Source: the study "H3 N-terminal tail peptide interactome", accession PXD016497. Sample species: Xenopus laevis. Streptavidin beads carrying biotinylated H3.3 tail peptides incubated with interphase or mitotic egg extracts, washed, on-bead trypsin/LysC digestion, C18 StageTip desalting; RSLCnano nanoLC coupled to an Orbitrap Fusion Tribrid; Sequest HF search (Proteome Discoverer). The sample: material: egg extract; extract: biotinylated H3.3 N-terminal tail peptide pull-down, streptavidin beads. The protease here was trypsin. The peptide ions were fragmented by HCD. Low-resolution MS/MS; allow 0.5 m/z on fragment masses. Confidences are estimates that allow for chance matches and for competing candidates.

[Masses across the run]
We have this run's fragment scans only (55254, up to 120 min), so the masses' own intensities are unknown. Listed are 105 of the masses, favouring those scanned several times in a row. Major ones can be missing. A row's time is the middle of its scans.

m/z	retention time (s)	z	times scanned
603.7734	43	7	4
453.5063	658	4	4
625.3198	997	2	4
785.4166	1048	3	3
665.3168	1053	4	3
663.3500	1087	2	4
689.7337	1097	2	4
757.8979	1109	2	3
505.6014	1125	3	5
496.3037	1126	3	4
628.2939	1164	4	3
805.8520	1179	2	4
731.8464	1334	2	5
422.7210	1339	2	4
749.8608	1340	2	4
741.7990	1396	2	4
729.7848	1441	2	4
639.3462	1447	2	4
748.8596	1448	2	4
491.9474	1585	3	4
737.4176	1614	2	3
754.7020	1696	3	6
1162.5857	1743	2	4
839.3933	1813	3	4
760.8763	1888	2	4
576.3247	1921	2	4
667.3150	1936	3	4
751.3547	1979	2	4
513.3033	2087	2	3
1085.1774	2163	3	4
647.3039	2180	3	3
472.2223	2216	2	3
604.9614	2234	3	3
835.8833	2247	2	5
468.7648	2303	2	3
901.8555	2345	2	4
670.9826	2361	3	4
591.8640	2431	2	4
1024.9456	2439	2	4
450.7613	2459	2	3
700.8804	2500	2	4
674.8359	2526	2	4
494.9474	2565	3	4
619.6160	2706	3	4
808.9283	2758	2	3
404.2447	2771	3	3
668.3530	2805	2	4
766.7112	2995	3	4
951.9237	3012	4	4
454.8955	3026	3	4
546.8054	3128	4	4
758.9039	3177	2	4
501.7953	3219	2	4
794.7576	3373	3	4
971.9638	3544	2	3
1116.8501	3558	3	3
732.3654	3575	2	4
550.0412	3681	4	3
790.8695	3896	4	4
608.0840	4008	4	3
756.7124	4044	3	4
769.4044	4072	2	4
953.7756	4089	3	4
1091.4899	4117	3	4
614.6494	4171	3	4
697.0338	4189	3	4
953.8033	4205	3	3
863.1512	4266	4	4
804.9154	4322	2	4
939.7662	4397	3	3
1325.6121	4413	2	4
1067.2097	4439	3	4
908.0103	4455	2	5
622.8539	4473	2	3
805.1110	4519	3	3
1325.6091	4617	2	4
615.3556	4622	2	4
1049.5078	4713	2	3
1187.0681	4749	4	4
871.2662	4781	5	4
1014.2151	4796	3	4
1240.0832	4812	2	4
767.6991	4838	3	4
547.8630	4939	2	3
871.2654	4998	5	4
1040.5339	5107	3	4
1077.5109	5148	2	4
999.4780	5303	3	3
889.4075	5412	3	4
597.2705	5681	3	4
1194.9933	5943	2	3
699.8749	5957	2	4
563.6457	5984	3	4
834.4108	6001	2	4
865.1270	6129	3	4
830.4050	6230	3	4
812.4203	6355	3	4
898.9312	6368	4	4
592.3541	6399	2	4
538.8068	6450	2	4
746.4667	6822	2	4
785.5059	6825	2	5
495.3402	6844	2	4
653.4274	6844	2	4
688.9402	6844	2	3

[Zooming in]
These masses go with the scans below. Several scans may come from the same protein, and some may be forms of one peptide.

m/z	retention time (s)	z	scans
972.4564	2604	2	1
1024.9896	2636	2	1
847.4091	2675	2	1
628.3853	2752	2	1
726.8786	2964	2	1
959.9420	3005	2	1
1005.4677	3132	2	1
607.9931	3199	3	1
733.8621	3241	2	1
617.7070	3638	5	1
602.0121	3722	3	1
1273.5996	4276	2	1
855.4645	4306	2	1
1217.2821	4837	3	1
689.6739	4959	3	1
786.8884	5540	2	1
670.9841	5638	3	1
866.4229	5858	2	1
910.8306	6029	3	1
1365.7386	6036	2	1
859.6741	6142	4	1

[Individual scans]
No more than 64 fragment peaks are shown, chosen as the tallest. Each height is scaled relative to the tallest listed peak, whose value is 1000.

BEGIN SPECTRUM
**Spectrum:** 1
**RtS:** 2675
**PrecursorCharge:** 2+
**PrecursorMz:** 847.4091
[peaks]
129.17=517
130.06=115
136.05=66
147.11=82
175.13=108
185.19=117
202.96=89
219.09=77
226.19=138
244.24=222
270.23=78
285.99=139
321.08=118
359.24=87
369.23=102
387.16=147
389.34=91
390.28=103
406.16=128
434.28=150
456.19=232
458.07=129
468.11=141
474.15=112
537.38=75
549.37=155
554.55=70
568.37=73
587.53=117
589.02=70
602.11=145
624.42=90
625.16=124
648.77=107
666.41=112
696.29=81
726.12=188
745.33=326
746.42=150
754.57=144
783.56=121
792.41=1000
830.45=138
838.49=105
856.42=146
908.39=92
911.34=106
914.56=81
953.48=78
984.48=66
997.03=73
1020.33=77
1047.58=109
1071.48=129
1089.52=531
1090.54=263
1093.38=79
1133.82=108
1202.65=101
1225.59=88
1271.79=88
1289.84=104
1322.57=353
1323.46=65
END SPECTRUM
What each peak is:
m/z 792.41: a8
m/z 1089.52: y10
m/z 129.17: y1-H2O
m/z 745.33: y7
m/z 1090.54: y10+i
m/z 549.37: y5
m/z 434.28: y4
m/z 746.42: y7+i
m/z 387.16: b4-H2O
m/z 856.42: y8-H2O
m/z 602.11: y11²⁺
m/z 285.99: b3-H2O
m/z 1071.48: y10-H2O
m/z 321.08: y3
m/z 185.19: b2-H2O
m/z 474.15: b5-H2O
m/z 175.13: a2
m/z 838.49: p-H2O²⁺
m/z 1289.84: y12
m/z 1202.65: y11
m/z 202.96: b2
m/z 147.11: y1
m/z 984.48: y9-H2O
Interpretation: DSTTSISQEPVDLSSK - 0.99
Protein: Nuclear pore complex protein Nup153 (ranbp2.L, A0A8J1MB46)

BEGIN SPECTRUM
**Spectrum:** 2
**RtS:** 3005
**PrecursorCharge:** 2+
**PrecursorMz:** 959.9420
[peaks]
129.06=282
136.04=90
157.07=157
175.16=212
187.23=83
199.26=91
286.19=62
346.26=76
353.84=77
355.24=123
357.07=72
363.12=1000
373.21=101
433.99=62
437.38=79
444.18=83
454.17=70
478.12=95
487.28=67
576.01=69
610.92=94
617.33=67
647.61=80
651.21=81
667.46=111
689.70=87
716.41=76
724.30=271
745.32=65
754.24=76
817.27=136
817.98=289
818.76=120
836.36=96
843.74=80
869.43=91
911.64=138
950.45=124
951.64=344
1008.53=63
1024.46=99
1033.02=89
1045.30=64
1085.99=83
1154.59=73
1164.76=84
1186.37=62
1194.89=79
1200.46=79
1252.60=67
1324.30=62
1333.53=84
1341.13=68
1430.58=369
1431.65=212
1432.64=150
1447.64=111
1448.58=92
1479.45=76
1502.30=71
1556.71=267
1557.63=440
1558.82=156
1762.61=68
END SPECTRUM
What each peak is:
m/z 363.12: y3
m/z 1430.58: y11-NH3
m/z 129.06: a2
m/z 724.30: y11²⁺
m/z 1556.71: b13
m/z 175.16: y1
m/z 1431.65: y11-NH3+i
m/z 157.07: b2
m/z 817.27: y13²⁺
m/z 355.24: b4-H2O
m/z 1447.64: y11
m/z 373.21: b4
m/z 478.12: y4
m/z 1448.58: y11+i
m/z 136.04: Imm-Y
m/z 1333.53: y10-NH3
m/z 444.18: a5
m/z 346.26: y3-NH3
m/z 454.17: b5-H2O
m/z 745.32: y6-H2O
m/z 286.19: b3
Interpretation: GVESVPNYFYREDGMR - 0.90
Protein: a variant or close relative of Arachidonate 12-lipoxygenase, 12R type S homeolog (alox12b.S, Q5FWK8)

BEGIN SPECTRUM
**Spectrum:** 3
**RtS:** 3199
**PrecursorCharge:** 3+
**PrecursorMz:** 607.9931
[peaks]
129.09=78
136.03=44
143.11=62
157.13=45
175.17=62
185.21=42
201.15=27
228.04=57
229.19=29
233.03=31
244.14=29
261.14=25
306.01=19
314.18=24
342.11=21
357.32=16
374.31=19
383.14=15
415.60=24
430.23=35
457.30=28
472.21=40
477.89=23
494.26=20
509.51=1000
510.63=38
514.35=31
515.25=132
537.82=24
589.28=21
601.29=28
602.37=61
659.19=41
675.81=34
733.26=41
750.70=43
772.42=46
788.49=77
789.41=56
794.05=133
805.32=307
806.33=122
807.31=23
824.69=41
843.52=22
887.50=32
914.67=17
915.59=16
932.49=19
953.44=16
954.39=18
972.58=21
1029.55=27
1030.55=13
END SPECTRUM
What each peak is:
m/z 509.51: y8²⁺
m/z 805.32: b7
m/z 806.33: b7+i
m/z 175.17: y1
m/z 157.13: y1-H2O
m/z 824.69: b14²⁺
m/z 472.21: y4
m/z 675.81: b11²⁺
m/z 601.29: y5
m/z 537.82: b9²⁺
Interpretation: SMSVERDIRFELLAR - 0.99
Protein: 26S proteasome regulatory subunit 7 (psmc2, P46472)

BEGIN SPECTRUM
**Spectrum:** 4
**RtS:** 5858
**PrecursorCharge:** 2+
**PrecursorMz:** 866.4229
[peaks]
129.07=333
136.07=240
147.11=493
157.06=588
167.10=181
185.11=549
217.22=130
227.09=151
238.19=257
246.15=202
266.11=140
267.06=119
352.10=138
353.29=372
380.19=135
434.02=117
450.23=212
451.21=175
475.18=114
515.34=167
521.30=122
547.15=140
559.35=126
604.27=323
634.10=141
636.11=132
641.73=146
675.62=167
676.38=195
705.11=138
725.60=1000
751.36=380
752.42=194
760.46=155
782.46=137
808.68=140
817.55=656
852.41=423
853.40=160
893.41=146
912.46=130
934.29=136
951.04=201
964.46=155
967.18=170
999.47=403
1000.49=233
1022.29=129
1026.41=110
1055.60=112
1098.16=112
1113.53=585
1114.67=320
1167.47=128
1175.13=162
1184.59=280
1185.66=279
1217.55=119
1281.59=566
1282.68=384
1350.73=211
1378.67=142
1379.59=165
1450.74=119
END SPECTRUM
What each peak is:
m/z 725.60: y14-H3PO4²⁺
m/z 817.55: p-H3PO4²⁺
m/z 157.06: a2
m/z 1113.53: y10
m/z 1281.59: y12
m/z 185.11: b2
m/z 147.11: y1
m/z 852.41: y8
m/z 999.47: y9
m/z 1282.68: y12+i
m/z 751.36: y7
m/z 353.29: b4-H3PO4
m/z 129.07: y1-H2O
m/z 604.27: y6
m/z 1114.67: y10+i
m/z 1184.59: y11
m/z 1000.49: y9+i
m/z 450.23: b5-H3PO4
m/z 1350.73: y13-H3PO4
m/z 246.15: y2
m/z 752.42: y7+i
m/z 167.10: b2-H2O
m/z 451.21: b4
m/z 853.40: y8+i
m/z 964.46: b9-NH3
m/z 266.11: b3-H2O
m/z 547.15: y5
m/z 782.46: b8-H3PO4
m/z 1167.47: b11-H2O
m/z 521.30: b6-H3PO4
Interpretation: ALVS(ph)PANFTFGSDVVK - 0.95
Protein: Nuclear pore complex protein Nup153 (ranbp2.L, A0A8J1MB46)

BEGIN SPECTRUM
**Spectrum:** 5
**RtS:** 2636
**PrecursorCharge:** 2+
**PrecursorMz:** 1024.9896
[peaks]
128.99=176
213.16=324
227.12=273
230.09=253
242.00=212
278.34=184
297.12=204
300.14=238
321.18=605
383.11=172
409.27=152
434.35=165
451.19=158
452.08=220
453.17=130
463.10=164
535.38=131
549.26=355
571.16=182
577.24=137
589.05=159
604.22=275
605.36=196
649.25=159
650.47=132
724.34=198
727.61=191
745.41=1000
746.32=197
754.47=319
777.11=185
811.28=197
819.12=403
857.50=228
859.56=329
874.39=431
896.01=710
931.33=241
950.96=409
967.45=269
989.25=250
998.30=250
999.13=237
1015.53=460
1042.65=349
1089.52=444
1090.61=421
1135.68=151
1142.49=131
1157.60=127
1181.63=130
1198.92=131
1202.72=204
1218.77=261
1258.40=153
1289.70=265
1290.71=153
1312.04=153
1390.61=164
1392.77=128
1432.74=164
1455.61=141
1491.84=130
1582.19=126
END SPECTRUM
What each peak is:
m/z 745.41: y7
m/z 896.01: y17²⁺
m/z 321.18: y3
m/z 1015.53: p-H2O²⁺
m/z 1089.52: y10
m/z 874.39: y8
m/z 549.26: y5
m/z 1289.70: y12
m/z 230.09: a2
m/z 857.50: y8-NH3
m/z 452.08: b4-H2O
m/z 1202.72: y11
m/z 746.32: y7+i
m/z 128.99: y1-H2O
m/z 434.35: y4
m/z 1390.61: y13
m/z 1290.71: y12+i
m/z 1491.84: y14
Interpretation: QEPDSTTSISQEPVDLSSK isolated at M+1 - 0.98
Protein: Nuclear pore complex protein Nup153 (ranbp2.L, A0A8J1MB46)

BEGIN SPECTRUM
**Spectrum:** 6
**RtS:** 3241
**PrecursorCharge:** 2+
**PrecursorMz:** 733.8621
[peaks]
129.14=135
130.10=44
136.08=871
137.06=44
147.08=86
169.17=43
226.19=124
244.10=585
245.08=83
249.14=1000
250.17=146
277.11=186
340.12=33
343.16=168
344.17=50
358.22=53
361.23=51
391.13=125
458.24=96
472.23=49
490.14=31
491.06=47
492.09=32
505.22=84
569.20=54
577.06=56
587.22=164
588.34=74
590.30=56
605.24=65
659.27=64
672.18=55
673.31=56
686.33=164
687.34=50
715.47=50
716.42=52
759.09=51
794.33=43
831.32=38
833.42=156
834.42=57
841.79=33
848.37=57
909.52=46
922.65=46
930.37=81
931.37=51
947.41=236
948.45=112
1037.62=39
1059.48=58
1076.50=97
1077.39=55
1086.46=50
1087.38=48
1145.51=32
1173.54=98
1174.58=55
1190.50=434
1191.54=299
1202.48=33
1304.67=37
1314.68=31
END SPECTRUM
What each peak is:
m/z 249.14: a2
m/z 244.10: y2
m/z 1190.50: y10
m/z 1191.54: y10+i
m/z 947.41: y8
m/z 277.11: b2
m/z 343.16: y3
m/z 587.22: y5
m/z 686.33: y6
m/z 833.42: y7
m/z 129.14: y1-H2O
m/z 391.13: b3
m/z 226.19: y2-H2O
m/z 948.45: y8+i
m/z 1173.54: y10-NH3
m/z 1076.50: y9
m/z 458.24: y4
m/z 147.08: y1
m/z 930.37: y8-NH3
m/z 588.34: y5+i
m/z 1059.48: y9-NH3
m/z 834.42: y7+i
m/z 1174.58: y10-NH3+i
m/z 1077.39: y9+i
m/z 569.20: y5-H2O
m/z 931.37: y8-NH3+i
m/z 687.34: y6+i
Interpretation: YINENFVEDVPK - 0.99
Protein: Arachidonate 12-lipoxygenase, 12R type S homeolog (alox12b.S, Q5FWK8)

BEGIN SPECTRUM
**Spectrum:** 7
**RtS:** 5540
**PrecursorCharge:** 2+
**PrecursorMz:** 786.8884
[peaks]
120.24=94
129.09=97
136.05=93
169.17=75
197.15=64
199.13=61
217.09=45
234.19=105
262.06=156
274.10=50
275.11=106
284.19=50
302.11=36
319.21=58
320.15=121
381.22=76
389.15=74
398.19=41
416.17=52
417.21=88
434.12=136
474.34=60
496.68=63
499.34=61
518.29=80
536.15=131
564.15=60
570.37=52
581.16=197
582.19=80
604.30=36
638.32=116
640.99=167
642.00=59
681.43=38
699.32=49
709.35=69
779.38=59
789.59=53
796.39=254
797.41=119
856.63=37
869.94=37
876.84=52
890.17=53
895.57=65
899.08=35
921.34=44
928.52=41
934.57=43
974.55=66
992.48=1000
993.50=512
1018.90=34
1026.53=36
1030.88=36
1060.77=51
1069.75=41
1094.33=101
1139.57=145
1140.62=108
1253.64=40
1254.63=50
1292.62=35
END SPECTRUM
What each peak is:
m/z 992.48: y10
m/z 993.50: y10+i
m/z 796.39: y8
m/z 581.16: b5
m/z 1139.57: y11
m/z 434.12: b4
m/z 320.15: b3
m/z 797.41: y8+i
m/z 638.32: y6
m/z 1140.62: y11+i
m/z 129.09: y1-H2O
m/z 120.24: Imm-F
m/z 417.21: b4-NH3
m/z 582.19: b5+i
m/z 381.22: y3
m/z 709.35: y7
m/z 895.57: y9
m/z 564.15: b5-NH3
m/z 779.38: y8-NH3
m/z 416.17: b4-H2O
m/z 570.37: y11²⁺
m/z 1253.64: y12
m/z 302.11: b3-H2O
Interpretation: DGFNFPVSAGSLSFK - 0.99
Protein: Nuclear pore complex protein Nup153 (ranbp2.L, A0A8J1MB46)

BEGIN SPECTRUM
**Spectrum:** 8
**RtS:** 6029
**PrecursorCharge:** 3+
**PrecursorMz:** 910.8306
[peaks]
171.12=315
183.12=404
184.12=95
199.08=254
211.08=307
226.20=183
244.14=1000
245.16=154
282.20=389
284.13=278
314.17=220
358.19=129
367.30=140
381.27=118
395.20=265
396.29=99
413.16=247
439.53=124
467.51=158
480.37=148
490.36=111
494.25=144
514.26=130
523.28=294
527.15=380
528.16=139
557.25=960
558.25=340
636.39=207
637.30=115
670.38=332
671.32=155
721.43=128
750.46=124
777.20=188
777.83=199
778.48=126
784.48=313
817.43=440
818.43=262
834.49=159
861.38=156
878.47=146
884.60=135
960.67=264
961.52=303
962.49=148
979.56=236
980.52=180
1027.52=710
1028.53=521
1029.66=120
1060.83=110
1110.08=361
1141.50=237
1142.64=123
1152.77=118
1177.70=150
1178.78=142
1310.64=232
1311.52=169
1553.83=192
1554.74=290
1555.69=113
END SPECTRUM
What each peak is:
m/z 244.14: y2
m/z 557.25: y5
m/z 1027.52: y9
m/z 1028.53: y9+i
m/z 817.43: y7
m/z 558.25: y5+i
m/z 670.38: y6
m/z 171.12: a2
m/z 818.43: y7+i
m/z 199.08: b2
m/z 1141.50: y10
m/z 777.83: y14²⁺
m/z 1553.83: y14
m/z 226.20: y2-H2O
m/z 834.49: b8
m/z 671.32: y6+i
m/z 1177.70: b11
m/z 480.37: b5
m/z 514.26: y9²⁺
m/z 721.43: b7
m/z 1142.64: y10+i
m/z 1152.77: y21-H2O²⁺
m/z 381.27: a4
Interpretation: VVPIAIQLNQTPGEENPIFLPTDPK - 0.90
Protein: Arachidonate 12-lipoxygenase, 12R type S homeolog (alox12b.S, Q5FWK8)

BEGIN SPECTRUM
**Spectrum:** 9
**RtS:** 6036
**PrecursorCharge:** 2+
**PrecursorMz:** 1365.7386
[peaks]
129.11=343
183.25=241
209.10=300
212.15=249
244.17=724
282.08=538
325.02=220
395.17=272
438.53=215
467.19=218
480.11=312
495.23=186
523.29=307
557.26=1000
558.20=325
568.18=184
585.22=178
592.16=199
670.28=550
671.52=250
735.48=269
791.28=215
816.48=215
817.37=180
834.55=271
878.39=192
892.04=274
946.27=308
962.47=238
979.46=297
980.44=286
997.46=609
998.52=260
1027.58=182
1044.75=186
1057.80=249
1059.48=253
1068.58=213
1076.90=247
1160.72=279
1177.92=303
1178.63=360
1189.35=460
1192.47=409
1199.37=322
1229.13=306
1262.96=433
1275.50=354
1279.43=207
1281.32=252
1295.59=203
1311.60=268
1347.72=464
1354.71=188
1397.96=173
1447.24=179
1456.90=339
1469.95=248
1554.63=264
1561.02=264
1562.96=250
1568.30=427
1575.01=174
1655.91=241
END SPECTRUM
The same neutral mass as scan 8, in a different charge state and at about the same time. Recurring here: that scan's b5, b8, b11, y2, y5, y6 and y9.
What each peak is:
m/z 557.26: y5
m/z 244.17: y2
m/z 670.28: y6
m/z 129.11: y1-H2O
m/z 1456.90: y13
m/z 558.20: y5+i
m/z 480.11: b5
m/z 1177.92: b11
m/z 1160.72: b11-NH3
m/z 892.04: y16²⁺
m/z 834.55: b8
m/z 1059.48: b10-NH3
m/z 816.48: b8-H2O
m/z 1027.58: y9
Interpretation: VVPIAIQLNQTPGEENPIFLPTDPK - 0.90
Protein: Arachidonate 12-lipoxygenase, 12R type S homeolog (alox12b.S, Q5FWK8)

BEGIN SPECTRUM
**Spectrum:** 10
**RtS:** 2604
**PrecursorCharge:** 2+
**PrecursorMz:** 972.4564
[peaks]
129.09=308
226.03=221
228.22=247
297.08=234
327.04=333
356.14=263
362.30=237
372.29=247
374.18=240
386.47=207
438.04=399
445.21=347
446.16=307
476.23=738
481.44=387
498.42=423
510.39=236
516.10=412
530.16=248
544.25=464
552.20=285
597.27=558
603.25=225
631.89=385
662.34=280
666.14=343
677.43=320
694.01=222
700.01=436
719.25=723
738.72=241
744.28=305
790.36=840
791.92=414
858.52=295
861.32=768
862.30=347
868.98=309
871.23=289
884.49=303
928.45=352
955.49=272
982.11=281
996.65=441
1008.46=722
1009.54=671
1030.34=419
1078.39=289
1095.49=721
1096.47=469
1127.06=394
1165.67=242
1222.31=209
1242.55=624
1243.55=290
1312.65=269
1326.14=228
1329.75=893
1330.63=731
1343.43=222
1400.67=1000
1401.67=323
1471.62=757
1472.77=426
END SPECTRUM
What each peak is:
m/z 1400.67: y14
m/z 1329.75: y13
m/z 790.36: y8
m/z 861.32: y9
m/z 1471.62: y15
m/z 476.23: y4
m/z 1330.63: y13+i
m/z 719.25: y7
m/z 1008.46: y10
m/z 1095.49: y11
m/z 1242.55: y12
m/z 597.27: b7-H2O
m/z 1096.47: y11+i
m/z 544.25: b6
m/z 1472.77: y15+i
m/z 445.21: a5
m/z 862.30: y9+i
m/z 1401.67: y14+i
m/z 129.09: y1-H2O
m/z 1243.55: y12+i
m/z 1078.39: y11-NH3
m/z 662.34: y6
m/z 1312.65: y13-NH3
m/z 362.30: y3
m/z 226.03: b3-H2O
Interpretation: VSGTQAASFSFAAGADNSQK - 0.99
Protein: Nuclear pore complex protein Nup153 (ranbp2.L, A0A8J1MB46)

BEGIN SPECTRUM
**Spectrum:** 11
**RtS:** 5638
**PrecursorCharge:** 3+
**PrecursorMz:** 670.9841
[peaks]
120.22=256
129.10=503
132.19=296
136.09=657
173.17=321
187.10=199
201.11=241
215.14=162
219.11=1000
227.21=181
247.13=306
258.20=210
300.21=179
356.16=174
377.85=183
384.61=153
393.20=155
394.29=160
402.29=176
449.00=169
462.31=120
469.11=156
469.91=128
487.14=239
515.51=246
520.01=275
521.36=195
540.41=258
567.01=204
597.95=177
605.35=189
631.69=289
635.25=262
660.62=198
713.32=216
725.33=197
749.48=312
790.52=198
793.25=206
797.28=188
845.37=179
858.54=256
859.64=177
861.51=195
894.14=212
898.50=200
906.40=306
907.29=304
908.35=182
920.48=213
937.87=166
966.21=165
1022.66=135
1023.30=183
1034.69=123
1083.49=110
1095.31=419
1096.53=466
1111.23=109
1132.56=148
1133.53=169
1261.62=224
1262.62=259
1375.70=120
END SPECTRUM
What each peak is:
m/z 219.11: y2
m/z 136.09: Imm-Y
m/z 906.40: b7
m/z 132.19: y1
m/z 631.69: b10²⁺
m/z 201.11: y2-H2O
m/z 1261.62: b10
m/z 258.20: b4²⁺
m/z 567.01: b9²⁺
m/z 187.10: a2
m/z 300.21: y3-H2O
m/z 215.14: b2
m/z 1132.56: b9
Interpretation: LTYHYLDPEEIECSVSI - 0.99
Protein: Arachidonate 12-lipoxygenase, 12R type S homeolog (alox12b.S, Q5FWK8)

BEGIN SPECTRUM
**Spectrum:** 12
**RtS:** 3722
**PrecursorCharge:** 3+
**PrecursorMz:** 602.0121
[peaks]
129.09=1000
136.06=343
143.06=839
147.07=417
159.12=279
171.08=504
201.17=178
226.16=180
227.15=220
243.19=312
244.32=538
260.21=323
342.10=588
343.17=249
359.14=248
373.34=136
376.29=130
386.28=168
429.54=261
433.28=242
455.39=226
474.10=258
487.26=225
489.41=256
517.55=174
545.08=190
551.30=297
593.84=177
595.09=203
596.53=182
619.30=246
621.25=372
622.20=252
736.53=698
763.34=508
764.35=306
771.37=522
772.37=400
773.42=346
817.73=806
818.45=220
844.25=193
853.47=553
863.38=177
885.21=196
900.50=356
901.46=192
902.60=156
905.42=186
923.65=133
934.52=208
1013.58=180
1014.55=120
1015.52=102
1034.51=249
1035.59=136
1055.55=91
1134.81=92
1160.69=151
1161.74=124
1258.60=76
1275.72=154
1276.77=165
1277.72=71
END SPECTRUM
What each peak is:
m/z 129.09: y1-H2O
m/z 143.06: a2
m/z 817.73: y14²⁺
m/z 853.47: y15²⁺
m/z 771.37: y7
m/z 171.08: b2
m/z 147.07: y1
m/z 900.50: y8
m/z 260.21: y2
m/z 359.14: y3
m/z 487.26: y4
m/z 901.46: y8+i
m/z 1013.58: y9
m/z 517.55: b9²⁺
m/z 386.28: y7²⁺
m/z 1275.72: y11
m/z 1160.69: y10
m/z 1161.74: y10+i
m/z 1014.55: y9+i
m/z 1258.60: y11-NH3
Interpretation: VATEKDFLEAVNKVIK - 0.99
Protein: 26S proteasome regulatory subunit 7 (psmc2, P46472)

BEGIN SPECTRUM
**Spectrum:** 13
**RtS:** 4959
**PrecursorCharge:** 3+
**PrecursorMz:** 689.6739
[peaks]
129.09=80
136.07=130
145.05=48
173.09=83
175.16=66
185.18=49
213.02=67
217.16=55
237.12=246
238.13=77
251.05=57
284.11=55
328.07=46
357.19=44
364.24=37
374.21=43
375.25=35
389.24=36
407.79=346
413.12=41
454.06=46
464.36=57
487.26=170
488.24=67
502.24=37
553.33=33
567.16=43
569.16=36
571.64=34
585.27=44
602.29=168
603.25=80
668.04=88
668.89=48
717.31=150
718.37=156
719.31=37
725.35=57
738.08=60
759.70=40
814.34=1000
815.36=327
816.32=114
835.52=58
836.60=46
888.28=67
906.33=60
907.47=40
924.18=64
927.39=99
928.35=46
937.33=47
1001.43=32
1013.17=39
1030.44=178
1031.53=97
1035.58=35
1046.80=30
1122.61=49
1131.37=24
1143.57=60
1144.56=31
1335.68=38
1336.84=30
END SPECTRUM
What each peak is:
m/z 814.34: y7
m/z 407.79: y7²⁺
m/z 815.36: y7+i
m/z 1030.44: y9
m/z 487.26: y4
m/z 602.29: y5
m/z 717.31: y6
m/z 136.07: Imm-Y
m/z 927.39: y8
m/z 1031.53: y9+i
m/z 173.09: b2
m/z 488.24: y4+i
m/z 175.16: y1
m/z 1143.57: y10
m/z 464.36: y8²⁺
m/z 284.11: b3-H2O
m/z 145.05: a2
m/z 928.35: y8+i
m/z 357.19: y3-NH3
m/z 374.21: y3
m/z 502.24: b5
m/z 389.24: b4
m/z 1144.56: y10+i
Interpretation: ATESLTYSALCLPDDIQAR - 0.99
Protein: Arachidonate 12-lipoxygenase, 12R type S homeolog (alox12b.S, Q5FWK8)

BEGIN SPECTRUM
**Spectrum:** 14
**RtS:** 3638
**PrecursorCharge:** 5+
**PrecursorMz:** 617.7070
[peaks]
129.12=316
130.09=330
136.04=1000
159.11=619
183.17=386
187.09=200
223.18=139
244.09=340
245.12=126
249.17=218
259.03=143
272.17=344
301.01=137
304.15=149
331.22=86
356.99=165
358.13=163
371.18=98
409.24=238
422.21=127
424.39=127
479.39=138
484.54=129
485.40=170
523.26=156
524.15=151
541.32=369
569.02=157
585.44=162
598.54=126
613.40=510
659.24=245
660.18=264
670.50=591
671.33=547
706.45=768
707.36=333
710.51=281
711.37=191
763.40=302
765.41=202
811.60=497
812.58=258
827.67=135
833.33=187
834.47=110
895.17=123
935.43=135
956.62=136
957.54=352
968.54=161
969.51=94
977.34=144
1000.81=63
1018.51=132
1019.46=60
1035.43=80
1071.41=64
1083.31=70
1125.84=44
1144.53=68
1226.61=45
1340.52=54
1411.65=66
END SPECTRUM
What each peak is: none
Interpretation: none found

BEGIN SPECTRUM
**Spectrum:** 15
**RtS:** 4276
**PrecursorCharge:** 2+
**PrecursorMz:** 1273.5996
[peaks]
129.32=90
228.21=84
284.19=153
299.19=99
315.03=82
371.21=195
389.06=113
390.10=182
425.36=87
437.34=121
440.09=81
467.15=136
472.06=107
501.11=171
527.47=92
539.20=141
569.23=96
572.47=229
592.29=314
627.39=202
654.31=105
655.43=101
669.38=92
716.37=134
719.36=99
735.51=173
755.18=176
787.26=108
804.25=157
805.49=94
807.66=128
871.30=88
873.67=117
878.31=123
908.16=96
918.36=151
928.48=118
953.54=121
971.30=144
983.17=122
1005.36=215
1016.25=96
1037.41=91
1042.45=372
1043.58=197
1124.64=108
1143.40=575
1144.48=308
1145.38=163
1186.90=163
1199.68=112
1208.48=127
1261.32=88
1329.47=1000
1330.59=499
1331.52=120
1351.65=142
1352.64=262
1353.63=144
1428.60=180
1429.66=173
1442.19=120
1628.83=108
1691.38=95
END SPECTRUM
What each peak is:
m/z 1329.47: y12
m/z 1143.40: y11
m/z 1330.59: y12+i
m/z 1042.45: y10
m/z 592.29: y6
m/z 1144.48: y11+i
m/z 1005.36: b10
m/z 1043.58: y10+i
m/z 390.10: y4
m/z 1428.60: y13
m/z 755.18: y7
m/z 1429.66: y13+i
m/z 804.25: b8
m/z 284.19: b3-H2O
m/z 918.36: b9
m/z 971.30: y9
m/z 787.26: b8-NH3
m/z 315.03: y3-H2O
Interpretation: ISTLSTSNNSLVWTATDYSDGEGK - 0.98
Protein: Nuclear pore complex protein Nup153 (ranbp2.L, A0A8J1MB46)

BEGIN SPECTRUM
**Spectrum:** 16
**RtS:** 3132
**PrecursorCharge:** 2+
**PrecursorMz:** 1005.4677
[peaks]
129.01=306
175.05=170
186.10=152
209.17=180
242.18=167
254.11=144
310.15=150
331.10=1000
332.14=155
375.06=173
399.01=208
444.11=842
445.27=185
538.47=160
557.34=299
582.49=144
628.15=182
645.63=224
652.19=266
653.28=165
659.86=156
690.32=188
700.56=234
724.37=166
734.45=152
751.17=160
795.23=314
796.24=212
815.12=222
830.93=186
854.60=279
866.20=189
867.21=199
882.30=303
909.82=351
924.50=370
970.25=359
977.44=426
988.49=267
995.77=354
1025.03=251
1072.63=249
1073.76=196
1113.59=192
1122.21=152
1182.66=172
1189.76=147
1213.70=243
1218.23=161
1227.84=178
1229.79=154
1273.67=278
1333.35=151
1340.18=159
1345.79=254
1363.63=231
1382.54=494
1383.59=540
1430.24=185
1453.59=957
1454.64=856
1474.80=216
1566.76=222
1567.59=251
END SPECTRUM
What each peak is:
m/z 331.10: b3
m/z 1453.59: y13
m/z 1454.64: y13+i
m/z 444.11: b4
m/z 1382.54: y12
m/z 924.50: y8
m/z 795.23: y7
m/z 129.01: y1-H2O
m/z 557.34: b5
m/z 1567.59: y14+i
m/z 1566.76: y14
m/z 445.27: b4+i
m/z 628.15: b6
m/z 175.05: a2
m/z 724.37: y6
m/z 538.47: y4
m/z 310.15: y2
Interpretation: SDQIIASNEQEAADDLYK - 0.99
Protein: a variant or close relative of Nuclear pore complex protein Nup153 (ranbp2.L, A0A8J1MB46)

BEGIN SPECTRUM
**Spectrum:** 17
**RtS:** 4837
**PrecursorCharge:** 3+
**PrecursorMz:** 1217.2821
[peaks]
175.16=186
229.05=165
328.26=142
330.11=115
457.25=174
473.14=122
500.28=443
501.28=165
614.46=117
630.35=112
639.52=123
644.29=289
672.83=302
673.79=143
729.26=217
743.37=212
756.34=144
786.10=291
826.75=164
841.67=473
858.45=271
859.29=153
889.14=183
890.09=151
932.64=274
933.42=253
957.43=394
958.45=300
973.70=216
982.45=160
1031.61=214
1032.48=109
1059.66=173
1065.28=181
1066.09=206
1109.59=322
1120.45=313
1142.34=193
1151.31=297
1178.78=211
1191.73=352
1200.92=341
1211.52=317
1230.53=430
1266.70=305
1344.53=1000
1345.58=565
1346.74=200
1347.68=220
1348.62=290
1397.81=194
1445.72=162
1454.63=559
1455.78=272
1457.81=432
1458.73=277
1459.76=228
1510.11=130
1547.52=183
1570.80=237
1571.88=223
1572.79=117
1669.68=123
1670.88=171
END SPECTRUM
What each peak is:
m/z 1344.53: y13
m/z 1345.58: y13+i
m/z 1454.63: b29²⁺ or y28²⁺
m/z 841.67: b16²⁺
m/z 500.28: y4
m/z 1457.81: y14
m/z 1230.53: y24²⁺ or b12-H2O
m/z 957.43: y8 or b9
m/z 1191.73: b11
m/z 1211.52: p-H2O³⁺
m/z 1120.45: b10
m/z 672.83: y13²⁺
m/z 1151.31: y22²⁺
m/z 786.10: y15²⁺
m/z 644.29: y12²⁺
m/z 1458.73: y14+i
m/z 932.64: b18-H2O²⁺
m/z 858.45: b8
m/z 1570.80: y15
m/z 1571.88: y15+i
m/z 1031.61: b20-H2O²⁺ or y30³⁺
m/z 743.37: b7
m/z 175.16: y1
m/z 889.14: b17-H2O²⁺
m/z 1065.28: y31³⁺
m/z 457.25: b4
m/z 501.28: y4+i
m/z 229.05: b2
m/z 859.29: b8+i
m/z 328.26: b3
m/z 1669.68: y16
m/z 614.46: y5
Interpretation: VEVETGKDVYAGTMNSISVVLIGSGGESQKNPLDR - 0.99
Protein: Arachidonate 12-lipoxygenase, 12R type S homeolog (alox12b.S, Q5FWK8)

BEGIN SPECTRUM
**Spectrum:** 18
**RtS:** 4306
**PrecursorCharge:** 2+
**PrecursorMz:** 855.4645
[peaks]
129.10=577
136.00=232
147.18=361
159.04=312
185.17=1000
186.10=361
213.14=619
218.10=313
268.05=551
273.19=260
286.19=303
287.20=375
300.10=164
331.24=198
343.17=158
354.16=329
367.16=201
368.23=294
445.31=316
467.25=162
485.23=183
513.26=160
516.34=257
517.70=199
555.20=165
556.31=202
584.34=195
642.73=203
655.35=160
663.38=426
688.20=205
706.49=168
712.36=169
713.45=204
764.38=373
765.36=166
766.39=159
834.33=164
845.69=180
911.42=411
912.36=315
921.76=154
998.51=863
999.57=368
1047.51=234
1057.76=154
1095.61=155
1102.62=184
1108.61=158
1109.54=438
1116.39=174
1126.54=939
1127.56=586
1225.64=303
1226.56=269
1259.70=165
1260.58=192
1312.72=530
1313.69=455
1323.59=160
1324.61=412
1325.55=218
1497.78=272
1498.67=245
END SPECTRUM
What each peak is:
m/z 185.17: a2
m/z 1126.54: y10
m/z 998.51: y9
m/z 213.14: b2
m/z 1127.56: y10+i
m/z 129.10: y1-H2O
m/z 1312.72: y12
m/z 1313.69: y12+i
m/z 663.38: y6
m/z 911.42: y8
m/z 764.38: y7
m/z 999.57: y9+i
m/z 147.18: y1
m/z 445.31: y4
m/z 218.10: y2
m/z 1225.64: y11
m/z 1497.78: y14
m/z 1226.56: y11+i
m/z 516.34: y5
m/z 1498.67: y14+i
m/z 1047.51: b10
m/z 556.31: a6
m/z 331.24: y3
m/z 584.34: b6
m/z 485.23: b5
m/z 712.36: b7
m/z 765.36: y7+i
m/z 467.25: b5-H2O
m/z 1108.61: y10-H2O
Interpretation: VLGQSVQSFTFANIAK - 0.99
Protein: a variant or close relative of Nuclear pore complex protein Nup153 (ranbp2.L, A0A8J1MB46)

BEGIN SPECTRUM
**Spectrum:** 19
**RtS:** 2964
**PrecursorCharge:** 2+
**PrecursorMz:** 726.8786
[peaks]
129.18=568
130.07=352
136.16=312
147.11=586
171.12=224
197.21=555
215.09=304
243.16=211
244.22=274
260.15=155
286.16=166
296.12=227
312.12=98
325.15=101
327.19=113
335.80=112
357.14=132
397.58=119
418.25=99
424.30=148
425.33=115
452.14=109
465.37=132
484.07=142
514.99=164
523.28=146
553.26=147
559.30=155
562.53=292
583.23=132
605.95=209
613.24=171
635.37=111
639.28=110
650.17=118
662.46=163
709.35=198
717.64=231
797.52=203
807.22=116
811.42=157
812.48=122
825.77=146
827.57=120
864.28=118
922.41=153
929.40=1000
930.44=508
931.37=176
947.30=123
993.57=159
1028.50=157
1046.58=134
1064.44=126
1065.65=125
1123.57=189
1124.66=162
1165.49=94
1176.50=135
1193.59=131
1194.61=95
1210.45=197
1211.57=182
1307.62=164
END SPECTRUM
What each peak is:
m/z 147.11: y1
m/z 129.18: y1-H2O
m/z 215.09: a2
m/z 562.53: y9²⁺
m/z 243.16: b2
m/z 605.95: y10²⁺
m/z 797.52: y6
m/z 1123.57: y9
m/z 662.46: y11²⁺
m/z 1124.66: y9+i
m/z 1028.50: b9-H2O
m/z 260.15: y2
m/z 523.28: b5-H2O
m/z 1176.50: b10-NH3
m/z 1046.58: b9
m/z 1193.59: b10
m/z 639.28: b6-NH3
m/z 312.12: b3-H2O
m/z 1194.61: b10+i
Interpretation: ELSPNDRFSFLK - 0.99
Protein: Arachidonate 12-lipoxygenase, 12R type S homeolog (alox12b.S, Q5FWK8)

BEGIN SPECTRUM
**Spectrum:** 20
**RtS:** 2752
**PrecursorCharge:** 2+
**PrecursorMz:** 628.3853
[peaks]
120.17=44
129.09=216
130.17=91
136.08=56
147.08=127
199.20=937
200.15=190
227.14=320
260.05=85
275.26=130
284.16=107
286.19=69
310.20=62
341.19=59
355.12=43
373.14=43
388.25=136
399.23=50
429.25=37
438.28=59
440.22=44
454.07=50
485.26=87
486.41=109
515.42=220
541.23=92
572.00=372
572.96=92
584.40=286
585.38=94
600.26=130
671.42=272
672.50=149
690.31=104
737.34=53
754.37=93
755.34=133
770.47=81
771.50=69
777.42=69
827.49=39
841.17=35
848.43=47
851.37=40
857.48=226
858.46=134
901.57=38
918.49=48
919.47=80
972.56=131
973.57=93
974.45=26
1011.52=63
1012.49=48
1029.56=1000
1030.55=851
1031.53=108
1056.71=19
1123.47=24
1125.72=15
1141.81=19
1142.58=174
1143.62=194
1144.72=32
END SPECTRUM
What each peak is:
m/z 1029.56: y10
m/z 199.20: a2
m/z 572.00: y11²⁺
m/z 227.14: b2
m/z 584.40: y5
m/z 671.42: y6
m/z 857.48: y8
m/z 515.42: y10²⁺
m/z 129.09: y1-H2O
m/z 1142.58: y11
m/z 672.50: y6+i
m/z 388.25: y3
m/z 858.46: y8+i
m/z 972.56: y9
m/z 275.26: y2
m/z 147.08: y1
m/z 284.16: b3
m/z 973.57: y9+i
m/z 770.47: y7
m/z 1011.52: y10-H2O
m/z 399.23: b4
m/z 429.25: y8²⁺
m/z 1125.72: y11-NH3
Interpretation: ILGDSVSPVIKK - 0.99
Protein: Arachidonate 12-lipoxygenase, 12R type S homeolog (alox12b.S, Q5FWK8)

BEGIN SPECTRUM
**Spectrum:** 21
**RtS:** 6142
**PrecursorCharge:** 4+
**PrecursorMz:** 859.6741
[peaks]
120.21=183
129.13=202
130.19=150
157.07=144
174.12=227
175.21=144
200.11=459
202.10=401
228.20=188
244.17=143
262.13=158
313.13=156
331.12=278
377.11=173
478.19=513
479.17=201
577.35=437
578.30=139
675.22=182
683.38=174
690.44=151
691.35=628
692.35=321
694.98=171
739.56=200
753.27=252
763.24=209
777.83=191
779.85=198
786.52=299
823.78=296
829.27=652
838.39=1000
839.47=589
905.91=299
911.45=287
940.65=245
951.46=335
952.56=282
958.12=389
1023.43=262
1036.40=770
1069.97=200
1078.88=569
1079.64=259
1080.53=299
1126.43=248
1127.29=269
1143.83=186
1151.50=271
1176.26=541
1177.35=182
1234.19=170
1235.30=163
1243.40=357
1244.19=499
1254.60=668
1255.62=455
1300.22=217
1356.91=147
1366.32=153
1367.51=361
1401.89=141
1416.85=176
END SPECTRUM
What each peak is:
m/z 838.39: y7
m/z 1254.60: y11
m/z 829.27: b21³⁺
m/z 691.35: y6
m/z 839.47: y7+i
m/z 1078.88: y27³⁺
m/z 478.19: y4 or b4
m/z 1255.62: y11+i
m/z 577.35: y5
m/z 202.10: b2
m/z 1367.51: y12
m/z 1243.40: b21²⁺
m/z 951.46: y8
m/z 692.35: y6+i
m/z 1080.53: y9
m/z 911.45: y23³⁺
m/z 331.12: b3
m/z 1151.50: y10
m/z 1127.29: y19²⁺
m/z 174.12: a2
m/z 777.83: b13²⁺
m/z 377.11: y3
m/z 1234.19: b21-H2O²⁺
m/z 313.13: b3-H2O
m/z 1366.32: y23²⁺
m/z 690.44: b17³⁺
m/z 157.07: y1-H2O
m/z 578.30: y5+i
Interpretation: NSEFQVHEIVSHFLYTHLCAEIFNVTTTR - 0.99
Protein: a variant or close relative of Arachidonate 12-lipoxygenase, 12R type S homeolog (alox12b.S, Q5FWK8)

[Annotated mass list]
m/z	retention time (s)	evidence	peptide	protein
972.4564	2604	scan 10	VSGTQAASFSFAAGADNSQK	ranbp2.L
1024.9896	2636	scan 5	QEPDSTTSISQEPVDLSSK isolated at M+1	ranbp2.L
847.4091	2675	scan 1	DSTTSISQEPVDLSSK	ranbp2.L
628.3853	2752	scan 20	ILGDSVSPVIKK	alox12b.S
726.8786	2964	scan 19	ELSPNDRFSFLK	alox12b.S
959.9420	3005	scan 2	GVESVPNYFYREDGMR	a variant or close relative of alox12b.S
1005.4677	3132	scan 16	SDQIIASNEQEAADDLYK	a variant or close relative of ranbp2.L
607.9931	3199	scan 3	SMSVERDIRFELLAR	psmc2
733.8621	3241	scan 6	YINENFVEDVPK	alox12b.S
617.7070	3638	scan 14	unlabelled	-
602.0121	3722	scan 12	VATEKDFLEAVNKVIK	psmc2
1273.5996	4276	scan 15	ISTLSTSNNSLVWTATDYSDGEGK	ranbp2.L
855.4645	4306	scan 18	VLGQSVQSFTFANIAK	a variant or close relative of ranbp2.L
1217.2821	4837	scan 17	VEVETGKDVYAGTMNSISVVLIGSGGESQKNPLDR	alox12b.S
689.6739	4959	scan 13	ATESLTYSALCLPDDIQAR	alox12b.S
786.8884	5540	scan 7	DGFNFPVSAGSLSFK	ranbp2.L
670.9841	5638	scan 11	LTYHYLDPEEIECSVSI	alox12b.S
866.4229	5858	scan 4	ALVS(ph)PANFTFGSDVVK	ranbp2.L
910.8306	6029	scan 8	VVPIAIQLNQTPGEENPIFLPTDPK	alox12b.S
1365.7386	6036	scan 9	VVPIAIQLNQTPGEENPIFLPTDPK	alox12b.S
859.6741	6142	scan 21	NSEFQVHEIVSHFLYTHLCAEIFNVTTTR	a variant or close relative of alox12b.S

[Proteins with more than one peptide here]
- Scans 1, 4, 5, 7, 10, 15, 16 and 18: 8 peptides of Nuclear pore complex protein Nup153 (ranbp2.L, A0A8J1MB46) or of its close relatives.
- Scans 2, 6, 8, 9, 11, 13, 17, 19, 20 and 21: 9 peptides of Arachidonate 12-lipoxygenase, 12R type S homeolog (alox12b.S, Q5FWK8) or of its close relatives.
- Scans 3 and 12: 2 peptides of 26S proteasome regulatory subunit 7 (psmc2, P46472). These scans cover residues 361-375 and 403-418 of its 433 residues.